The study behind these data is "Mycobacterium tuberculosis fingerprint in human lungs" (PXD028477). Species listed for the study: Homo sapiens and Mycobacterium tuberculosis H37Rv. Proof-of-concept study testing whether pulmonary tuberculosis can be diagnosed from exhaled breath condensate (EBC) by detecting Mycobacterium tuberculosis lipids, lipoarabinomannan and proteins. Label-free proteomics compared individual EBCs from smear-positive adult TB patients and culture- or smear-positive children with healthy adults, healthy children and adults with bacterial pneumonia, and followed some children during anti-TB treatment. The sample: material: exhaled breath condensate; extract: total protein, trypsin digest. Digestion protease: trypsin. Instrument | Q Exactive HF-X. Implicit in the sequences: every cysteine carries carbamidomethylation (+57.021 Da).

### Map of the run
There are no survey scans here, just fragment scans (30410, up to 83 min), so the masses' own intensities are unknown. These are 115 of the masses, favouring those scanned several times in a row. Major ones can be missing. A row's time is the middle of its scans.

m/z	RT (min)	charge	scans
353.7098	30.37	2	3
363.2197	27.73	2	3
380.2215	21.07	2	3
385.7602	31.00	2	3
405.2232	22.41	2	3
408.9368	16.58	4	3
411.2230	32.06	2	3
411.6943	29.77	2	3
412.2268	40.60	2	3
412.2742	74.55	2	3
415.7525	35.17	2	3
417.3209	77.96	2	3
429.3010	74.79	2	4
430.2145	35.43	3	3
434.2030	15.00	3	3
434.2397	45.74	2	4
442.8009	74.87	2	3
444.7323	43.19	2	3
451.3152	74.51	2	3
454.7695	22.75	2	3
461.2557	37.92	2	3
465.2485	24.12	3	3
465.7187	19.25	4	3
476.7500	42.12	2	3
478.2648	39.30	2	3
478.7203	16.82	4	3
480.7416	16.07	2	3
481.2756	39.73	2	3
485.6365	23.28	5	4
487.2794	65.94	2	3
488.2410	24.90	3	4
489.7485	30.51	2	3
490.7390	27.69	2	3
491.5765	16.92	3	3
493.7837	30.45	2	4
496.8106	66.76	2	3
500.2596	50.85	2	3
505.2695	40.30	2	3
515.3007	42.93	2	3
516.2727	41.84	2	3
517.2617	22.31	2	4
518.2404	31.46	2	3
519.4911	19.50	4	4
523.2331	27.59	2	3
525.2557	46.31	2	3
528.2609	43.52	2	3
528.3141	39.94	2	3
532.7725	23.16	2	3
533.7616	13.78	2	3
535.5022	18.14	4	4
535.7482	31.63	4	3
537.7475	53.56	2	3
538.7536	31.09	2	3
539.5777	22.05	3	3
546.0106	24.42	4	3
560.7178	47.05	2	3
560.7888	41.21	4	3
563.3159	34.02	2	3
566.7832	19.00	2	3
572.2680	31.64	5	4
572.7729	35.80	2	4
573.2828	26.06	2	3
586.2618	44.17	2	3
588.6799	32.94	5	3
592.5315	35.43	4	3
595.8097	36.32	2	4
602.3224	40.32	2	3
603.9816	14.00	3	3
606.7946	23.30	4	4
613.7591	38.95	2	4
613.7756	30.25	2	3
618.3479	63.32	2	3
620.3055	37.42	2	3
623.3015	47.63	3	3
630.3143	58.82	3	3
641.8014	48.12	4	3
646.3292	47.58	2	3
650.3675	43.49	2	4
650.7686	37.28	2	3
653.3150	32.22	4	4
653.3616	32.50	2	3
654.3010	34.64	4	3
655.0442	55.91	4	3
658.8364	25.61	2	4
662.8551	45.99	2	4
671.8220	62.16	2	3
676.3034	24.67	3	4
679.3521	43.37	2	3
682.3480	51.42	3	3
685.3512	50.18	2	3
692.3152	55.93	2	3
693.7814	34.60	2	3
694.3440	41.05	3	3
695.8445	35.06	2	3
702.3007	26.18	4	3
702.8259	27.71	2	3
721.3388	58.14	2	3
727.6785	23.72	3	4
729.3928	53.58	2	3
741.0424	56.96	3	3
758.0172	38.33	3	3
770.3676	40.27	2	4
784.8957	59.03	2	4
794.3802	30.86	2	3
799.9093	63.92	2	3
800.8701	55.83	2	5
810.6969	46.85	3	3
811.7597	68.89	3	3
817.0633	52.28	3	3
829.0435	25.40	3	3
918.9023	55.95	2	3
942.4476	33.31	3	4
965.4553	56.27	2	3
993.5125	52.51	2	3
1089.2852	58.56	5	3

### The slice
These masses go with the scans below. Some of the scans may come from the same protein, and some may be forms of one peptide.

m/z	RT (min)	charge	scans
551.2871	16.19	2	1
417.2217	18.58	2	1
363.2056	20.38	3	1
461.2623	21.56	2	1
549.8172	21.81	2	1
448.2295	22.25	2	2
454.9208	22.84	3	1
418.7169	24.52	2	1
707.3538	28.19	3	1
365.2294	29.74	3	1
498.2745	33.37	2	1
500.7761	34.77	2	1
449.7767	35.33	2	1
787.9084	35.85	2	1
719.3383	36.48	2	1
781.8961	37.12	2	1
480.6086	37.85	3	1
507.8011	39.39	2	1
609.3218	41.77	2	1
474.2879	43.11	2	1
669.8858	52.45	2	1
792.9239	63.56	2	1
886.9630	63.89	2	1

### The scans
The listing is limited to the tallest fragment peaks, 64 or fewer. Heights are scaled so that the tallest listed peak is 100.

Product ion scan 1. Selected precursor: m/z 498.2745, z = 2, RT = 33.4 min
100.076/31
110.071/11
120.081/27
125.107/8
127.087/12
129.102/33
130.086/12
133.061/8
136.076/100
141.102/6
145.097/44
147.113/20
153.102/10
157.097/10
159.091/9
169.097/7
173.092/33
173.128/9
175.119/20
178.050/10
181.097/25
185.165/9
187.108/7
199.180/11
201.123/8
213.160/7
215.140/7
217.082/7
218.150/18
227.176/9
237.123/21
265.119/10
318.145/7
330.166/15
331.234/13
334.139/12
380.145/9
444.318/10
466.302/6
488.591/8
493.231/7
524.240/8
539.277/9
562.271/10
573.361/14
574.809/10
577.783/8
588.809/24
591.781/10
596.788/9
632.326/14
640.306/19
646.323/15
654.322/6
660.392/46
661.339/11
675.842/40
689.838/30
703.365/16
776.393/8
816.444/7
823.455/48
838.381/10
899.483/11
Matched peaks: {"y1": 147.113, "y2": 218.150, "y3": 331.234, "y4": 444.318, "y5": 573.361, "y6": 660.392, "y7": 823.455, "b2": 173.092, "y1-H2O": 129.102, "y1-NH3": 130.086, "y2-NH3": 201.123, "b3-H2O": 318.145, "a2": 145.097, "int SEL": 330.166, "int YSE": 380.145, "int YSEL": 493.231, "immonium Y": 136.076}
Assignment: ATYSELLAK
Confidence: 99%
Source protein: Flavin-dependent thymidylate synthase (thyX, P9WG57)

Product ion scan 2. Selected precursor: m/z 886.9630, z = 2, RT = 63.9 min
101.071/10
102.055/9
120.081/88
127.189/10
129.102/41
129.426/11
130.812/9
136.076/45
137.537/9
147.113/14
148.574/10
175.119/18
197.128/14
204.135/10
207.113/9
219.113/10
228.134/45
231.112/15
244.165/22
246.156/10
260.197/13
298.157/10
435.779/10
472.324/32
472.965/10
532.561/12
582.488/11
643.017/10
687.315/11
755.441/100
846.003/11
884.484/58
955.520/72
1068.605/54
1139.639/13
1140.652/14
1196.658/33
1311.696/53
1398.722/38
Matched peaks: {"y1": 175.119, "y2": 246.156, "y4": 472.324, "y7": 755.441, "y8": 884.484, "y9": 955.520, "y10": 1068.605, "y11": 1139.639, "y12": 1196.658, "y13": 1311.696, "y14": 1398.722, "b3": 228.134, "b8-H2O": 687.315, "a2": 101.071, "immonium E": 102.055, "immonium F": 120.081, "y11 isotope": 1140.652}
Assignment: AGVFSDGALAEPADLIAR
Confidence: 99%
Source protein: Carbamoyl phosphate synthase small chain (carA, P9WPK5)

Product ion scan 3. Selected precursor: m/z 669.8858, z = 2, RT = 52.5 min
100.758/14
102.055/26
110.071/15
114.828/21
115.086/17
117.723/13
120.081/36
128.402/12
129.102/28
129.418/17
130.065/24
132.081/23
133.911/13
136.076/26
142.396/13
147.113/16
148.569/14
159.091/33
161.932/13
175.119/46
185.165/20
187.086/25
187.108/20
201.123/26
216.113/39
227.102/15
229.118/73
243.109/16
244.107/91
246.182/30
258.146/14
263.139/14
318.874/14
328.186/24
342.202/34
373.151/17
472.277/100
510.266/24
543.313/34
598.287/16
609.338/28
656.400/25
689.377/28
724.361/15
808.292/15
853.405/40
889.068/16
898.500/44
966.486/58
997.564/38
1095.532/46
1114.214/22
Matched peaks: {"y1": 147.113, "y2": 246.182, "y4": 472.277, "y5": 543.313, "y6": 656.400, "y8": 898.500, "y9": 997.564, "b2": 229.118, "b3": 342.202, "y1-H2O": 129.102, "a2": 201.123, "int DLV": 328.186, "immonium E": 102.055}
Assignment: IDLVNQLAPEVK
Confidence: 99%
Source protein: DNA replication and repair protein RecF (recF, P9WHI9)
Apparently also in the isolation window: GWEIEDVTAYR (2+), giving y1 175.119, b2 244.107, b3 373.151, y4 510.266, y5 609.338, y6 724.361, y7 853.405, y8 966.486, y9 1095.532

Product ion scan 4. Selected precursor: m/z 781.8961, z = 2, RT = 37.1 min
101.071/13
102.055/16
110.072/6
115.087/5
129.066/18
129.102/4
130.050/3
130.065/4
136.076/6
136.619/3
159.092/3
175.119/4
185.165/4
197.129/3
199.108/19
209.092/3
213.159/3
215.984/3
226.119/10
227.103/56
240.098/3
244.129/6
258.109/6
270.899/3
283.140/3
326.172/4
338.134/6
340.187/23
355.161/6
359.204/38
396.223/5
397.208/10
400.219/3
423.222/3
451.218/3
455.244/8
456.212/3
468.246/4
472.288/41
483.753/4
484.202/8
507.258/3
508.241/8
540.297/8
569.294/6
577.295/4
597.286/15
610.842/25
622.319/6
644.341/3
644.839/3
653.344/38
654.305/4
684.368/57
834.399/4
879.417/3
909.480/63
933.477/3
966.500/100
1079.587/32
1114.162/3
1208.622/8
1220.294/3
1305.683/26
Matched peaks: {"y1": 175.119, "y3": 359.204, "y4": 472.288, "y6": 684.368, "y8": 909.480, "y8 2+": 455.244, "y9": 966.500, "y9 2+": 483.753, "y10": 1079.587, "y10 2+": 540.297, "y11": 1208.622, "y12": 1305.683, "y12 2+": 653.344, "b2": 129.066, "b3": 258.109, "b4": 355.161, "b5": 484.202, "b6": 597.286, "b7": 654.305, "b9": 879.417, "y12-H2O 2+": 644.341, "b3-H2O": 240.098, "a2": 101.071, "a5": 456.212, "a6": 569.294, "int EP-CO": 199.108, "int EP-H2O": 209.092, "int PQ": 226.119, "int EP": 227.103, "int GPQ": 283.140, "int PDL": 326.172, "int PEL": 340.187, "int LGPQ": 396.223, "int PELG": 397.208, "int PDLP": 423.222, "int PELGPQ": 622.319, "immonium E": 102.055, "y12-H2O 2+ isotope": 644.839}
Assignment: GAEPELGPQPDLPSR
Confidence: 99%
Source protein: Putative trans-acting enoyl reductase Rv2449c (Rv2449c, O53176)

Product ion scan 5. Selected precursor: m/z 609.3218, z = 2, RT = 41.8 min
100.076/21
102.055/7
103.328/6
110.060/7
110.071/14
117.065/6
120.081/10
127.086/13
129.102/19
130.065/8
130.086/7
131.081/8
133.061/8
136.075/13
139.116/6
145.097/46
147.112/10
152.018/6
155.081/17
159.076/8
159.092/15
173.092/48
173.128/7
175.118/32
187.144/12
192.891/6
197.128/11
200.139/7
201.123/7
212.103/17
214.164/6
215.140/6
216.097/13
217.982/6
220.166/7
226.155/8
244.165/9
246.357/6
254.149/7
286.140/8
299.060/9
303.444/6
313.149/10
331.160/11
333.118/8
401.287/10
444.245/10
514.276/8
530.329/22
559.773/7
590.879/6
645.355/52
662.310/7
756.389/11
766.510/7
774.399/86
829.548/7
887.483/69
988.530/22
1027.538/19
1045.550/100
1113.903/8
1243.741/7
Matched peaks: {"y1": 175.118, "y3": 401.287, "y4": 530.329, "y5": 645.355, "y6": 774.399, "y7": 887.483, "y8": 988.530, "y9": 1045.550, "b2": 173.092, "b4": 331.160, "b5": 444.245, "y6-H2O": 756.389, "y9-H2O": 1027.538, "y9-H2O 2+": 514.276, "b2-H2O": 155.081, "b3-H2O": 212.103, "b4-H2O": 313.149, "a2": 145.097, "int TG-CO": 131.081, "int TG": 159.076, "int TL-CO": 187.144, "int TL-H2O": 197.128, "int TL": 215.140, "immonium E": 102.055}
Assignment: ATGTLEDELIR
Confidence: 99%
Source protein: Carbamoyl phosphate synthase small chain (carA, P9WPK5)

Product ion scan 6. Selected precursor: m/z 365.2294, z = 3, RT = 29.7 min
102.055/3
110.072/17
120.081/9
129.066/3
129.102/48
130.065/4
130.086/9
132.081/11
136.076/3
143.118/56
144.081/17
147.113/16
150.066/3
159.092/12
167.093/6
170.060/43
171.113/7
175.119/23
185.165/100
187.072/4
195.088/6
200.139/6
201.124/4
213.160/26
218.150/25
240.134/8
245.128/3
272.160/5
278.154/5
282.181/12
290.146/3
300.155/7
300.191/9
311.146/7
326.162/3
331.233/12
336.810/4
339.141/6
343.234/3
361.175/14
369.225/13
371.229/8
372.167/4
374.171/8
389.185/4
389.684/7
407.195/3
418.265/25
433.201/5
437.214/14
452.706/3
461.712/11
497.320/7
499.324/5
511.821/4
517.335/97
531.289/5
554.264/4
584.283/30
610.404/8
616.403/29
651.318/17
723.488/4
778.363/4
Matched peaks: {"y1": 175.119, "y3": 369.225, "y4": 497.320, "y5": 610.404, "y6": 723.488, "y9 2+": 511.821, "b2": 129.066, "immonium E": 102.055}
Assignment: AGELLLKPPR
Confidence: 90%
Source protein: HTH-type transcriptional regulator Rv3575c (Rv3575c, P96857)

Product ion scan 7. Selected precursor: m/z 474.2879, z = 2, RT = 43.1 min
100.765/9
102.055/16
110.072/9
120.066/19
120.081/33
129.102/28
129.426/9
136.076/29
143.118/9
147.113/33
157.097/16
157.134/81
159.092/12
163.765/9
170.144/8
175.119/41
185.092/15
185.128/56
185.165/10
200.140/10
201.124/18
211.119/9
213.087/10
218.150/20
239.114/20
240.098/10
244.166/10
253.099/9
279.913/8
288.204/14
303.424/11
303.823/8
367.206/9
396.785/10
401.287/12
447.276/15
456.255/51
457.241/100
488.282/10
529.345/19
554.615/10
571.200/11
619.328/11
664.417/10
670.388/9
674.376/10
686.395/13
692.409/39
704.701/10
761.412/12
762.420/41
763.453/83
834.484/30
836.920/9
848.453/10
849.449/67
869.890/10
Matched peaks: {"y1": 175.119, "y2": 288.204, "y3": 401.287, "y4": 529.345, "y5": 692.409, "y6": 763.453, "y7": 834.484, "b2": 185.128, "a2": 157.134, "immonium Y": 136.076}
Assignment: LAAYQLLR
Confidence: 99%
Source protein: DNA replication and repair protein RecF (recF, P9WHI9)

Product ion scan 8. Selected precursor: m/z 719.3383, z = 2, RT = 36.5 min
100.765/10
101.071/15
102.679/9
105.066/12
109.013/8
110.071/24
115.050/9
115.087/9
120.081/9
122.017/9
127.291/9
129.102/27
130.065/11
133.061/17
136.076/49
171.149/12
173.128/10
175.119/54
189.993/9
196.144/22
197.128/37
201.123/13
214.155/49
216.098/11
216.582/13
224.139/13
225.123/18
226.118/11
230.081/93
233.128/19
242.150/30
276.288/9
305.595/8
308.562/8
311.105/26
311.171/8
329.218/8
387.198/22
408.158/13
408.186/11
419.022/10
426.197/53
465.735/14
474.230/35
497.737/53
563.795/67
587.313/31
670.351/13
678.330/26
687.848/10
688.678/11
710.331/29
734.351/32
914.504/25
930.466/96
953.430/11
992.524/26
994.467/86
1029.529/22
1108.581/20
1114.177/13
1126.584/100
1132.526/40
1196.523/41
Matched peaks: {"y1": 175.119, "y3": 387.198, "y4": 474.230, "y5": 587.313, "y6": 734.351, "y8": 994.467, "y8 2+": 497.737, "y10": 1196.523, "b2": 242.150, "y6-CH4SO": 670.351, "y8-CH4SO": 930.466, "y8-CH4SO 2+": 465.735, "y10-CH4SO": 1132.526, "b2-H2O": 224.139, "b2-NH3": 225.123, "b3-H2O": 311.171, "b4-H2O": 426.197, "a1": 101.071, "a2": 214.155, "precursor-H2O 2+": 710.331, "int PYM[Oxidation]": 408.158, "immonium Y": 136.076}
Assignment: QLSDPYM[Oxidation]LSPDR
Confidence: 99%
Source protein: Putative trans-acting enoyl reductase Rv2449c (Rv2449c, O53176)

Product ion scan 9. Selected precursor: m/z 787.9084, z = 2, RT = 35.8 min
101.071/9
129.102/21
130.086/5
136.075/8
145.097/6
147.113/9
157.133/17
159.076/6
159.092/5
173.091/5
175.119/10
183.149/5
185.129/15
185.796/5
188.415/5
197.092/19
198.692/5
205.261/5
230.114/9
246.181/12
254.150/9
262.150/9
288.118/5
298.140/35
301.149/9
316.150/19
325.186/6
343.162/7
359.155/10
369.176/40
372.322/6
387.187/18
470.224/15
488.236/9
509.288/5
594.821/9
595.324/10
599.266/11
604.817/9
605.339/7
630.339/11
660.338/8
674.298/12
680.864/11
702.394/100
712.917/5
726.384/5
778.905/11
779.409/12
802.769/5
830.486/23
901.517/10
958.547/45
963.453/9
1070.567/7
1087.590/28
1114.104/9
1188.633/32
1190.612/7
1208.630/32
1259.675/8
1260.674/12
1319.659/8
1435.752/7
Matched peaks: {"y1": 175.119, "y2": 262.150, "y5": 605.339, "y6": 702.394, "y7": 830.486, "y8": 901.517, "y9": 958.547, "y10": 1087.590, "y11": 1188.633, "y11 2+": 594.821, "y12": 1259.675, "y12 2+": 630.339, "y13 2+": 680.864, "b3": 316.150, "b4": 387.187, "b5": 488.236, "b7": 674.298, "y10-NH3": 1070.567, "b2-H2O": 197.092, "b3-H2O": 298.140, "b4-H2O": 369.176, "b5-H2O": 470.224, "b6-H2O": 599.266, "precursor-H2O 2+": 778.905, "int AT-CO": 145.097, "int AT": 173.091, "int TEG": 288.118, "int ATEG": 359.155, "y11 2+ isotope": 595.324, "precursor-H2O 2+ isotope": 779.409}
Assignment: [Acetyl]-TATATEGAKPPFVSR
Confidence: 90%
Source protein: 3-oxoacyl-[acyl-carrier-protein] reductase MabA (mabA, P9WGT3)

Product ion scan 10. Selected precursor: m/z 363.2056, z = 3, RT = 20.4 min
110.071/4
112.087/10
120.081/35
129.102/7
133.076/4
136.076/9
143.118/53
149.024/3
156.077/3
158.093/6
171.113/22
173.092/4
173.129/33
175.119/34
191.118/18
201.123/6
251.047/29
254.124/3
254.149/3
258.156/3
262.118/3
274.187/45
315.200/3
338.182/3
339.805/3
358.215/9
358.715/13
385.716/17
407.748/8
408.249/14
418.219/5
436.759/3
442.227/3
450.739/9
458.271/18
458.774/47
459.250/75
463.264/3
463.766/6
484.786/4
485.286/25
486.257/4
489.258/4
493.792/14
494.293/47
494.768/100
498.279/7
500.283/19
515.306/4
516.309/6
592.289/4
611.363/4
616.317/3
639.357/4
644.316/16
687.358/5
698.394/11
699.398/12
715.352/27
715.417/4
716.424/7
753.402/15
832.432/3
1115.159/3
Matched peaks: {"y1": 175.119, "y2": 274.187, "y4": 500.283, "y6 2+": 385.716, "y7 2+": 459.250, "y8 2+": 494.768, "b2": 171.113, "y1-NH3": 158.093, "y5-NH3": 639.357, "y6-NH3": 753.402, "y7-NH3 2+": 450.739, "y8-NH3 2+": 486.257, "a2": 143.118, "int FN": 262.118, "int FNR": 418.219, "int AFNR": 489.258, "immonium R-NH3": 112.087, "immonium F": 120.081}
Assignment: VAFNRPEVR
Confidence: 99%
Source protein: 1,4-dihydroxy-2-naphthoyl-CoA synthase (menB, P9WNP5)

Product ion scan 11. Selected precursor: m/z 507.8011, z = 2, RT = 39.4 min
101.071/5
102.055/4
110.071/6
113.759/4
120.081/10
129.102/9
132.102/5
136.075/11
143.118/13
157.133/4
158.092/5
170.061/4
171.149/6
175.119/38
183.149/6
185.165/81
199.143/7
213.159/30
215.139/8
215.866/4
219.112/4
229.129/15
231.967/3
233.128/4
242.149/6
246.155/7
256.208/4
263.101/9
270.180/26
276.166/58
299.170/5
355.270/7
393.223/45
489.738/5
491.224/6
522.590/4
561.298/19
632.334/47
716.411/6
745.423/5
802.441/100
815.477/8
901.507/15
Matched peaks: {"y1": 175.119, "y2": 276.166, "y5": 561.298, "y6": 632.334, "y7": 745.423, "y8": 802.441, "y9": 901.507, "b2": 213.159, "b3": 270.180, "y1-NH3": 158.092, "a2": 185.165, "int GIA": 242.149, "int GIAG": 299.170}
Assignment: IVGIAGIDTR
Confidence: 99%
Source protein: Carbamoyl phosphate synthase small chain (carA, P9WPK5)

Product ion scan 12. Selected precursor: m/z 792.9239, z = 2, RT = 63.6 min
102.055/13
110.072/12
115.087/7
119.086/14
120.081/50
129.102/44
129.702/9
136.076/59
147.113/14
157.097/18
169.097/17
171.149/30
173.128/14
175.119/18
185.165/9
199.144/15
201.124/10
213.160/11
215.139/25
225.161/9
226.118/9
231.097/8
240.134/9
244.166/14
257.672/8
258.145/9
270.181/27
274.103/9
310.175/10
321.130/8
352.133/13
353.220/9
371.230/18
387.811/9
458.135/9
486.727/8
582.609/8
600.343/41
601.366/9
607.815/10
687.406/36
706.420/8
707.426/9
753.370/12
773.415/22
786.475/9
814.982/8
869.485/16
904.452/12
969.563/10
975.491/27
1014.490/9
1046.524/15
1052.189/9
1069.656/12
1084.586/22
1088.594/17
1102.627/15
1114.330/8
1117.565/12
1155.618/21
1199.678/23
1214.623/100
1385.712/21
Matched peaks: {"y1": 175.119, "y5": 601.366, "y7": 773.415, "y8": 904.452, "y9": 975.491, "y10": 1046.524, "y11": 1117.565, "y12": 1214.623, "y12 2+": 607.815, "b2": 157.097, "b3": 270.181, "b4": 371.230, "b4-H2O": 353.220, "a2": 129.102, "int PAA": 240.134, "immonium E": 102.055}
Assignment: GVLTPAAAMGDALLER
Confidence: 99%
Source protein: Putative trans-acting enoyl reductase Rv2449c (Rv2449c, O53176)

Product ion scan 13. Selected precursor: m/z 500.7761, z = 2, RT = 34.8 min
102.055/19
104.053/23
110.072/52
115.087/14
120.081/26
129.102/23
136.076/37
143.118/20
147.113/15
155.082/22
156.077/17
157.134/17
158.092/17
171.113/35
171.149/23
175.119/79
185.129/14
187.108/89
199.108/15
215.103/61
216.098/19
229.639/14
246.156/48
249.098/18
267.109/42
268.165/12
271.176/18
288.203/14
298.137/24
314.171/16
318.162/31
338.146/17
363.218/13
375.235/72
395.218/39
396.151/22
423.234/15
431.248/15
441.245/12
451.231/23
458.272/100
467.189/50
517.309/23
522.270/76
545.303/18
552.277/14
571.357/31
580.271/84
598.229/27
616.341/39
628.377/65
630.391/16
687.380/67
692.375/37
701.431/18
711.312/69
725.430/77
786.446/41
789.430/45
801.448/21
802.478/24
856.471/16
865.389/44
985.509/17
Matched peaks: {"y1": 175.119, "y2": 246.156, "y5": 545.303, "y6": 616.341, "y7": 687.380, "y8": 786.446, "b2": 215.103, "b3": 314.171, "y1-NH3": 158.092, "a2": 187.108}
Assignment: DVVAAAIDAR
Confidence: 99%
Source protein: L-aspartate oxidase (nadB, P9WJJ9)
Apparently also in the isolation window: IAEHEMPGLM[Oxidation]SLR (3+), giving b2 185.129, y2 288.203, y3 375.235, b4 451.231, y4 522.270, b5 580.271, y6 692.375, b6 711.312, y7 789.430, b8 865.389

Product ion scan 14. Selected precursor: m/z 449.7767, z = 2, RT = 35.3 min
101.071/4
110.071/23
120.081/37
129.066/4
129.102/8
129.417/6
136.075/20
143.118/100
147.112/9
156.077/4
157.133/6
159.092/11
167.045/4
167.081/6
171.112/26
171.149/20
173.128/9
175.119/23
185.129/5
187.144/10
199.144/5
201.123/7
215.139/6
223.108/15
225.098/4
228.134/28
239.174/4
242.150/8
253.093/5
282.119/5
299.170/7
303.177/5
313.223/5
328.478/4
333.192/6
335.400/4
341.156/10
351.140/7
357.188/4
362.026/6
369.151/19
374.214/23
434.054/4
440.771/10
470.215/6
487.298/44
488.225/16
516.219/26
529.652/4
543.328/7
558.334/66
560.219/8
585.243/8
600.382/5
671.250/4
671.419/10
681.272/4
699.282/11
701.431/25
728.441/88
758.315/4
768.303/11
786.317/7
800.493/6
Matched peaks: {"y1": 175.119, "y2": 303.177, "y3": 374.214, "y4": 487.298, "y5": 558.334, "y6": 671.419, "y7": 728.441, "b2": 171.112, "b3": 228.134, "y3-NH3": 357.188, "a2": 143.118, "precursor-H2O 2+": 440.771, "int LA-CO": 157.133, "int LA": 185.129, "int GLA": 242.150, "immonium Q": 101.071}
Assignment: GIGLAIAQR
Confidence: 99%
Source protein: 3-oxoacyl-[acyl-carrier-protein] reductase MabA (mabA, P9WGT3)

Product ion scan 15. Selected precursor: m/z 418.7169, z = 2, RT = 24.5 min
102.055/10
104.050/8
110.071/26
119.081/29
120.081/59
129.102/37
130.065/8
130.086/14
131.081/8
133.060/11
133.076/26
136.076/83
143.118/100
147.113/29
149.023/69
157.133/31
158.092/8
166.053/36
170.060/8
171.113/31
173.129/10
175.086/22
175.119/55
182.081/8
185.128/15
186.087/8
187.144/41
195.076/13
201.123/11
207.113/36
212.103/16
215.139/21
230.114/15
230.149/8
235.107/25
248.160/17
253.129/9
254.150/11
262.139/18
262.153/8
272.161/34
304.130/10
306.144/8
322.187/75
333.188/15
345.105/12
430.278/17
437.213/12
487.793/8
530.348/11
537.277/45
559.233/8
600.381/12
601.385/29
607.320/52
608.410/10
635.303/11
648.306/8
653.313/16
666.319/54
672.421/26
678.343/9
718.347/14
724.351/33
Matched peaks: {"y1": 175.119, "y2": 262.153, "y3": 333.188, "y5": 537.277, "y6": 666.319, "b2": 171.113, "y1-NH3": 158.092, "y6-H2O": 648.306, "a2": 143.118, "a3": 272.161, "int FAS": 306.144, "immonium E": 102.055, "immonium F": 120.081}
Assignment: GIEGFASR
Confidence: 95%
Source protein: L-aspartate oxidase (nadB, P9WJJ9) (or a close relative)

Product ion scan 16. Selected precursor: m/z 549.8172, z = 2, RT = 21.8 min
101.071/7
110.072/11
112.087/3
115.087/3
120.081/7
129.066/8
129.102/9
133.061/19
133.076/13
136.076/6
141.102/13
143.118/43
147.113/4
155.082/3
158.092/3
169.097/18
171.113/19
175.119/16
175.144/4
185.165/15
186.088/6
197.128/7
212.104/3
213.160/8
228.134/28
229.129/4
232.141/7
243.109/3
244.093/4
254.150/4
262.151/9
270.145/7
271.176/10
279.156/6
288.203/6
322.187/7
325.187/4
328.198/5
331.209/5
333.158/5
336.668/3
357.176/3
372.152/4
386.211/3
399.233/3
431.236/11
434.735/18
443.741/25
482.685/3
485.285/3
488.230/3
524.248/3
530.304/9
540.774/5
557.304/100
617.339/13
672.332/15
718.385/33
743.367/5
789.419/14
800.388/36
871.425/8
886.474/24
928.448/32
Matched peaks: {"y1": 175.119, "y2": 232.141, "y4": 431.236, "y5": 530.304, "y6": 617.339, "y7": 718.385, "y8": 789.419, "y9": 886.474, "y9 2+": 443.741, "b2": 213.160, "y1-NH3": 158.092, "y8-H2O 2+": 386.211, "y9-H2O 2+": 434.735, "a2": 185.165, "int PAT": 270.145, "int PATS": 357.176, "immonium Q": 101.071, "immonium R-NH3": 112.087}
Assignment: LVPATSVAQGR
Confidence: 99%
Source protein: Transcriptional repressor Mce3R (mce3R, P95251)
Apparently also in the isolation window: GLGAGADPEVGR (2+), giving b2 171.113, b3 228.134, y3 331.209, y5 557.304, y6 672.332, y7 743.367, y8 800.388, y9 871.425, y10 928.448

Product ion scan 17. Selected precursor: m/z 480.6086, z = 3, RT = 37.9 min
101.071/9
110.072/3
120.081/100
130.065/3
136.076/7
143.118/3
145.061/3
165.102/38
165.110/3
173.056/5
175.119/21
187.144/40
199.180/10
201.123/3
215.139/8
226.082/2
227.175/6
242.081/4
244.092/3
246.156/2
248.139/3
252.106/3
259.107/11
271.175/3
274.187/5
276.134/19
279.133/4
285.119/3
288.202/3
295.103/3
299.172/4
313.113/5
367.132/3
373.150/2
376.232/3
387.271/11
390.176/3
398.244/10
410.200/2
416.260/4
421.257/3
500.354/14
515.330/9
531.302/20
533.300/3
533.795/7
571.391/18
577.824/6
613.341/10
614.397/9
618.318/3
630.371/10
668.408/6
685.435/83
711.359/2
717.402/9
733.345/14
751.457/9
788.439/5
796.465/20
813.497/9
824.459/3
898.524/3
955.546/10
Matched peaks: {"y1": 175.119, "y2": 246.156, "y4": 416.260, "y5": 515.330, "y6": 614.397, "y7": 751.457, "y7 2+": 376.232, "y8": 898.524, "y9": 955.546, "y11 2+": 577.824, "y12 2+": 613.341, "b2": 215.139, "y10-NH3 2+": 533.795, "a2": 187.144, "immonium Q": 101.071, "immonium H": 110.072, "immonium F": 120.081}
Assignment: TLAAQGFHVVAVAR
Confidence: 99%
Source protein: Uncharacterized oxidoreductase Rv0484c (Rv0484c, P9WGR5)
Apparently also in the isolation window: FQNALLVR (2+), giving y2 274.187, b2 276.134, y3 387.271, b3 390.176, y4 500.354, y5 571.391, y6 685.435, y7 813.497

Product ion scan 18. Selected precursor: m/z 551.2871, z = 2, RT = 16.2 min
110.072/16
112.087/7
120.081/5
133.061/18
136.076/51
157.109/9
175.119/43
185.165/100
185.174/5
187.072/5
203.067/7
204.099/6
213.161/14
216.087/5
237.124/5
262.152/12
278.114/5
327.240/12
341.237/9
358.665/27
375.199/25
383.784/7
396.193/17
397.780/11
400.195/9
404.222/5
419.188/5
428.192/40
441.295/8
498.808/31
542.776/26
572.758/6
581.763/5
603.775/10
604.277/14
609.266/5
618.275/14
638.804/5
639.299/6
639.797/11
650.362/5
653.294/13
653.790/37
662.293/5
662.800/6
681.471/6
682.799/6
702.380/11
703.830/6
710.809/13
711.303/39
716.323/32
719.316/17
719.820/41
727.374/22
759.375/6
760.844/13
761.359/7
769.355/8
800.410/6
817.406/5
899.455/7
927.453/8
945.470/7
Matched peaks: {"y1": 175.119, "y3": 375.199, "y6": 702.380, "y7": 817.406, "y8": 945.470, "b3": 400.195, "b6": 727.374, "b8": 927.453, "y1-H2O": 157.109, "a8": 899.455, "precursor-NH3 2+": 542.776, "immonium R-NH3": 112.087}
Assignment: RQDLVDAER
Confidence: 99%
Source protein: HTH-type transcriptional regulator Rv3575c (Rv3575c, P96857)

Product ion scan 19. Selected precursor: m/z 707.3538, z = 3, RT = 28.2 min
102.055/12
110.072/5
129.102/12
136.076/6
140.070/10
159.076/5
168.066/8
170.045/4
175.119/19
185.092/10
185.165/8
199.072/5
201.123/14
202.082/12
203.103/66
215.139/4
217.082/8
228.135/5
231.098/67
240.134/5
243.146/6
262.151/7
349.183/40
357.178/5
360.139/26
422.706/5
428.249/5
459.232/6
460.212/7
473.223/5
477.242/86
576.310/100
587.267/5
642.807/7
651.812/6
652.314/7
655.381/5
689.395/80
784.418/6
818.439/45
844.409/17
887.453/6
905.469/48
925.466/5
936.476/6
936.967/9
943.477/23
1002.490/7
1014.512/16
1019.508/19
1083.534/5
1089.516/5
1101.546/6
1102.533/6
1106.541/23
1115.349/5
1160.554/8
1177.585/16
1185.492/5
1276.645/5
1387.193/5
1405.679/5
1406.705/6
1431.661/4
Matched peaks: {"y1": 175.119, "y2": 262.151, "y3": 349.183, "y4": 477.242, "y5": 576.310, "y6": 689.395, "y7": 818.439, "y8": 905.469, "y9": 1019.508, "y10": 1106.541, "y11": 1177.585, "y12": 1276.645, "y13": 1405.679, "b2": 231.098, "b3": 360.139, "b4": 473.223, "b5": 587.267, "b7": 844.409, "b7 2+": 422.706, "b8": 943.477, "b9": 1014.512, "b10": 1101.546, "b12 2+": 651.812, "b13": 1431.661, "y4-H2O": 459.232, "y4-NH3": 460.212, "y8-H2O": 887.453, "y9-NH3": 1002.490, "y10-NH3": 1089.516, "y11-NH3": 1160.554, "y17-H2O 2+": 936.476, "y17-NH3 2+": 936.967, "b8-H2O": 925.466, "b10-H2O": 1083.534, "b12-H2O 2+": 642.807, "a2": 203.103, "int AS": 159.076, "int SE-H2O": 199.072, "int SN": 202.082, "int SE": 217.082, "int LN": 228.135, "int NK": 243.146, "int ELN": 357.178, "int KEVA": 428.249, "immonium E": 102.055, "b12 2+ isotope": 652.314}
Assignment: TEELNKEVASNSELVQSSR
Confidence: 99%
Source protein: Keratin, type I cytoskeletal 16 (KRT16, P08779, Homo sapiens) (or a close relative)

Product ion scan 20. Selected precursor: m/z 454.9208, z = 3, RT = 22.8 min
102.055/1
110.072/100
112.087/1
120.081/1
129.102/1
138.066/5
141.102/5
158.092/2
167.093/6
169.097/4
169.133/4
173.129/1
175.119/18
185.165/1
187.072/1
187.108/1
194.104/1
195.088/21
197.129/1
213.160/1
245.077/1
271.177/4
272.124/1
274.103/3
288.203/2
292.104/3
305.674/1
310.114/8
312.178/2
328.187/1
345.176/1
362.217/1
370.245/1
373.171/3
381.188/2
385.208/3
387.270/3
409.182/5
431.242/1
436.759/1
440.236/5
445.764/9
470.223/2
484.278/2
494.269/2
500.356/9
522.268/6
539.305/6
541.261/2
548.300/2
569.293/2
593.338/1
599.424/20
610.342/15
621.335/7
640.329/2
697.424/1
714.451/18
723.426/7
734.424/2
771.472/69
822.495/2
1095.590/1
Matched peaks: {"y1": 175.119, "y2": 312.178, "y3": 440.236, "y4": 539.305, "y5": 610.342, "y5 2+": 305.674, "y6": 723.426, "y6 2+": 362.217, "y7": 822.495, "y10": 1095.590, "y10 2+": 548.300, "y12 3+": 431.242, "b2": 169.097, "b6": 541.261, "b7": 640.329, "y1-NH3": 158.092, "a2": 141.102, "int PV-CO": 169.133, "int VI-CO": 185.165, "int GE": 187.072, "int VS": 187.108, "int PV": 197.129, "int VI": 213.160, "int SGE": 274.103, "int VSGE": 373.171, "int PVSGE": 470.223, "int PVSGEV": 569.293, "immonium E": 102.055, "immonium H": 110.072, "immonium R-NH3": 112.087}
Assignment: APVSGEVIAVQHR
Confidence: 99%
Source protein: Phosphatidylserine decarboxylase proenzyme (psd, P9WHQ5)

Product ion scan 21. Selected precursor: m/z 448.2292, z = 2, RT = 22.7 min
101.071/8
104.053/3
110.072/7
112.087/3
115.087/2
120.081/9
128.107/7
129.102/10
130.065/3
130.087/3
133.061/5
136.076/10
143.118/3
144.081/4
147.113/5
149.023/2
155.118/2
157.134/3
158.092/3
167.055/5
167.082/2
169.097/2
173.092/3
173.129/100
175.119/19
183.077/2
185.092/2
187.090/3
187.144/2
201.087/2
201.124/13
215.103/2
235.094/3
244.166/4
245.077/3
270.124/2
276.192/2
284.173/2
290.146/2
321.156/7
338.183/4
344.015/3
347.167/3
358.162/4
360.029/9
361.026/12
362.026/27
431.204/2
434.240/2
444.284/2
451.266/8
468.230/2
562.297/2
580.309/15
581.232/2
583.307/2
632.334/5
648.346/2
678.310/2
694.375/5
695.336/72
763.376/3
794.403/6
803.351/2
Matched peaks: {"y1": 175.119, "y2": 338.183, "y3": 451.266, "y4": 580.309, "y5": 695.336, "y6": 794.403, "b2": 201.124, "y1-NH3": 158.092, "y2-NH3": 321.156, "y3-NH3": 434.240, "y4-H2O": 562.297, "y5-NH3": 678.310, "a2": 173.129, "int VD": 215.103, "int DE": 245.077, "int DEL": 358.162, "immonium R-NH3": 112.087, "immonium Y": 136.076}
Assignment: TVDELYR
Confidence: 99%
Source protein: 1,4-dihydroxy-2-naphthoyl-CoA synthase (menB, P9WNP5)

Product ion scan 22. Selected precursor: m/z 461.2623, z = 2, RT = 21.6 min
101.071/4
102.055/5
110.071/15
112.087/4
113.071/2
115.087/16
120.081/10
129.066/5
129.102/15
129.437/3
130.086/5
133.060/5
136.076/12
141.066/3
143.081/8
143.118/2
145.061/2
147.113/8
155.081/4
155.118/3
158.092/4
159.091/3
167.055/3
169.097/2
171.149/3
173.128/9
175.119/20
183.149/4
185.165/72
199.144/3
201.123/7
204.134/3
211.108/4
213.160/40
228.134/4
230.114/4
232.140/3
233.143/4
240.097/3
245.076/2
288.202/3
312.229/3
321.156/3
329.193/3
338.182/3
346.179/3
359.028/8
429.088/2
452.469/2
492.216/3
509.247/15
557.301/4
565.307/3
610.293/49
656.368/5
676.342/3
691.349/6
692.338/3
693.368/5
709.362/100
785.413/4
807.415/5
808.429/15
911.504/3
Matched peaks: {"y1": 175.119, "y2": 338.182, "y4": 509.247, "y5": 610.293, "y6": 709.362, "y7": 808.429, "b2": 213.160, "b3": 312.229, "y1-NH3": 158.092, "y2-NH3": 321.156, "y4-NH3": 492.216, "y6-H2O": 691.349, "y6-NH3": 692.338, "y6-H2O 2+": 346.179, "a2": 185.165, "int VV-CO": 171.149, "int VT-CO": 173.128, "int VV": 199.144, "int VT": 201.123, "immonium R-NH3": 112.087, "immonium Y": 136.076}
Assignment: IVVTGNYR
Confidence: 99%
Source protein: Flavin-dependent thymidylate synthase (thyX, P9WG57)

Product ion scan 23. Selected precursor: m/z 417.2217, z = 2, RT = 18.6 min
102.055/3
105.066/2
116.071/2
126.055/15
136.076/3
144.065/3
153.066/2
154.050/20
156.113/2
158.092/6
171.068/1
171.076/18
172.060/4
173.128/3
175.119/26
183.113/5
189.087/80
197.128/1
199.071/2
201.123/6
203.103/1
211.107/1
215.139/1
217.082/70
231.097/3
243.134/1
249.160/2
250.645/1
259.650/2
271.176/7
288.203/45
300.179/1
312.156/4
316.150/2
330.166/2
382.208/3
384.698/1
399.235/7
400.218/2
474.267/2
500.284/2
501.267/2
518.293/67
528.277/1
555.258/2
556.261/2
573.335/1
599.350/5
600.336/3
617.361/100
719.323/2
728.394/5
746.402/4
Matched peaks: {"y1": 175.119, "y2": 288.203, "y4": 518.293, "y4 2+": 259.650, "y5": 617.361, "y6": 746.402, "b2": 217.082, "b3": 316.150, "y1-NH3": 158.092, "y2-NH3": 271.176, "y3-H2O": 399.235, "y3-NH3": 400.218, "y4-H2O": 500.284, "y4-NH3": 501.267, "y4-H2O 2+": 250.645, "y5-H2O": 599.350, "y5-NH3": 600.336, "y5-H2O 2+": 300.179, "y6-H2O": 728.394, "b2-H2O": 199.071, "a2": 189.087, "int VT-CO": 173.128, "int VT-H2O": 183.113, "int VT": 201.123, "int TE-CO": 203.103, "int EL-CO": 215.139, "int TE": 231.097, "int EL": 243.134, "int EVT-H2O": 312.156, "int EVT": 330.166, "immonium E": 102.055}
Assignment: SEVTELR
Confidence: 80%
Also possible: something unlisted [20%]
Source protein: Keratin, type I cytoskeletal 16 (KRT16, P08779, Homo sapiens) (or a close relative), if the peptide is right

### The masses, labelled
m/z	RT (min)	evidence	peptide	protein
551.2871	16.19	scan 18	RQDLVDAER	Rv3575c
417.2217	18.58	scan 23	SEVTELR (uncertain)	KRT16 (or a close relative), if the peptide is right
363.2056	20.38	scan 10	VAFNRPEVR	menB
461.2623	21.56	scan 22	IVVTGNYR	thyX
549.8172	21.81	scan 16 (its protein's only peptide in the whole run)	LVPATSVAQGR	mce3R (rests on one peptide)
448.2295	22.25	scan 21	TVDELYR	menB
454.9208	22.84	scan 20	APVSGEVIAVQHR	psd
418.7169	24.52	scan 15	GIEGFASR	nadB (or a close relative)
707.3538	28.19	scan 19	TEELNKEVASNSELVQSSR	KRT16 (or a close relative)
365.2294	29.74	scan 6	AGELLLKPPR	Rv3575c
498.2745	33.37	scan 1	ATYSELLAK	thyX
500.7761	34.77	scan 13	DVVAAAIDAR	nadB
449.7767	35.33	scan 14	GIGLAIAQR	mabA
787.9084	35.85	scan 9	[Acetyl]-TATATEGAKPPFVSR	mabA
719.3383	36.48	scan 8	QLSDPYM[Oxidation]LSPDR	Rv2449c
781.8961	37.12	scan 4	GAEPELGPQPDLPSR	Rv2449c
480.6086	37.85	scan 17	TLAAQGFHVVAVAR	Rv0484c
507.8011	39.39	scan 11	IVGIAGIDTR	carA
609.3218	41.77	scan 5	ATGTLEDELIR	carA
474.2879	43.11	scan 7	LAAYQLLR	recF
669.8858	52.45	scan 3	IDLVNQLAPEVK	recF
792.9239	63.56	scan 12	GVLTPAAAMGDALLER	Rv2449c
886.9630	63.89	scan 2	AGVFSDGALAEPADLIAR	carA

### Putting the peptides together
- Scans 1 and 22: 2 peptides of Flavin-dependent thymidylate synthase (thyX, P9WG57). These scans cover residues 141-149 and 183-190 of its 250 residues.
- Scans 2, 5 and 11: 3 peptides of Carbamoyl phosphate synthase small chain (carA, P9WPK5). These scans cover residues 95-105, 108-117 and 131-148 of its 376 residues.
- Scans 3 and 7: 2 peptides of DNA replication and repair protein RecF (recF, P9WHI9). These scans cover residues 202-213 and 307-314 of its 385 residues.
- Scans 4, 8 and 12: 3 peptides of Putative trans-acting enoyl reductase Rv2449c (Rv2449c, O53176). These scans cover residues 204-230 and 389-404 of its 419 residues.
- Scans 6 and 18: 2 peptides of HTH-type transcriptional regulator Rv3575c (Rv3575c, P96857). These scans cover residues 203-211 and 327-336 of its 359 residues.
- Scans 9 and 14: 2 peptides of 3-oxoacyl-[acyl-carrier-protein] reductase MabA (mabA, P9WGT3). These scans cover residues 2-16 and 26-34 of its 247 residues.
- Scans 10 and 21: 2 peptides of 1,4-dihydroxy-2-naphthoyl-CoA synthase (menB, P9WNP5). These scans cover residues 50-58 and 65-71 of its 314 residues.
- Scans 13 and 15: 2 peptides of L-aspartate oxidase (nadB, P9WJJ9). These scans cover residues 282-291 and 306-313 of its 527 residues. 1 of the peptides could also come from a close relative.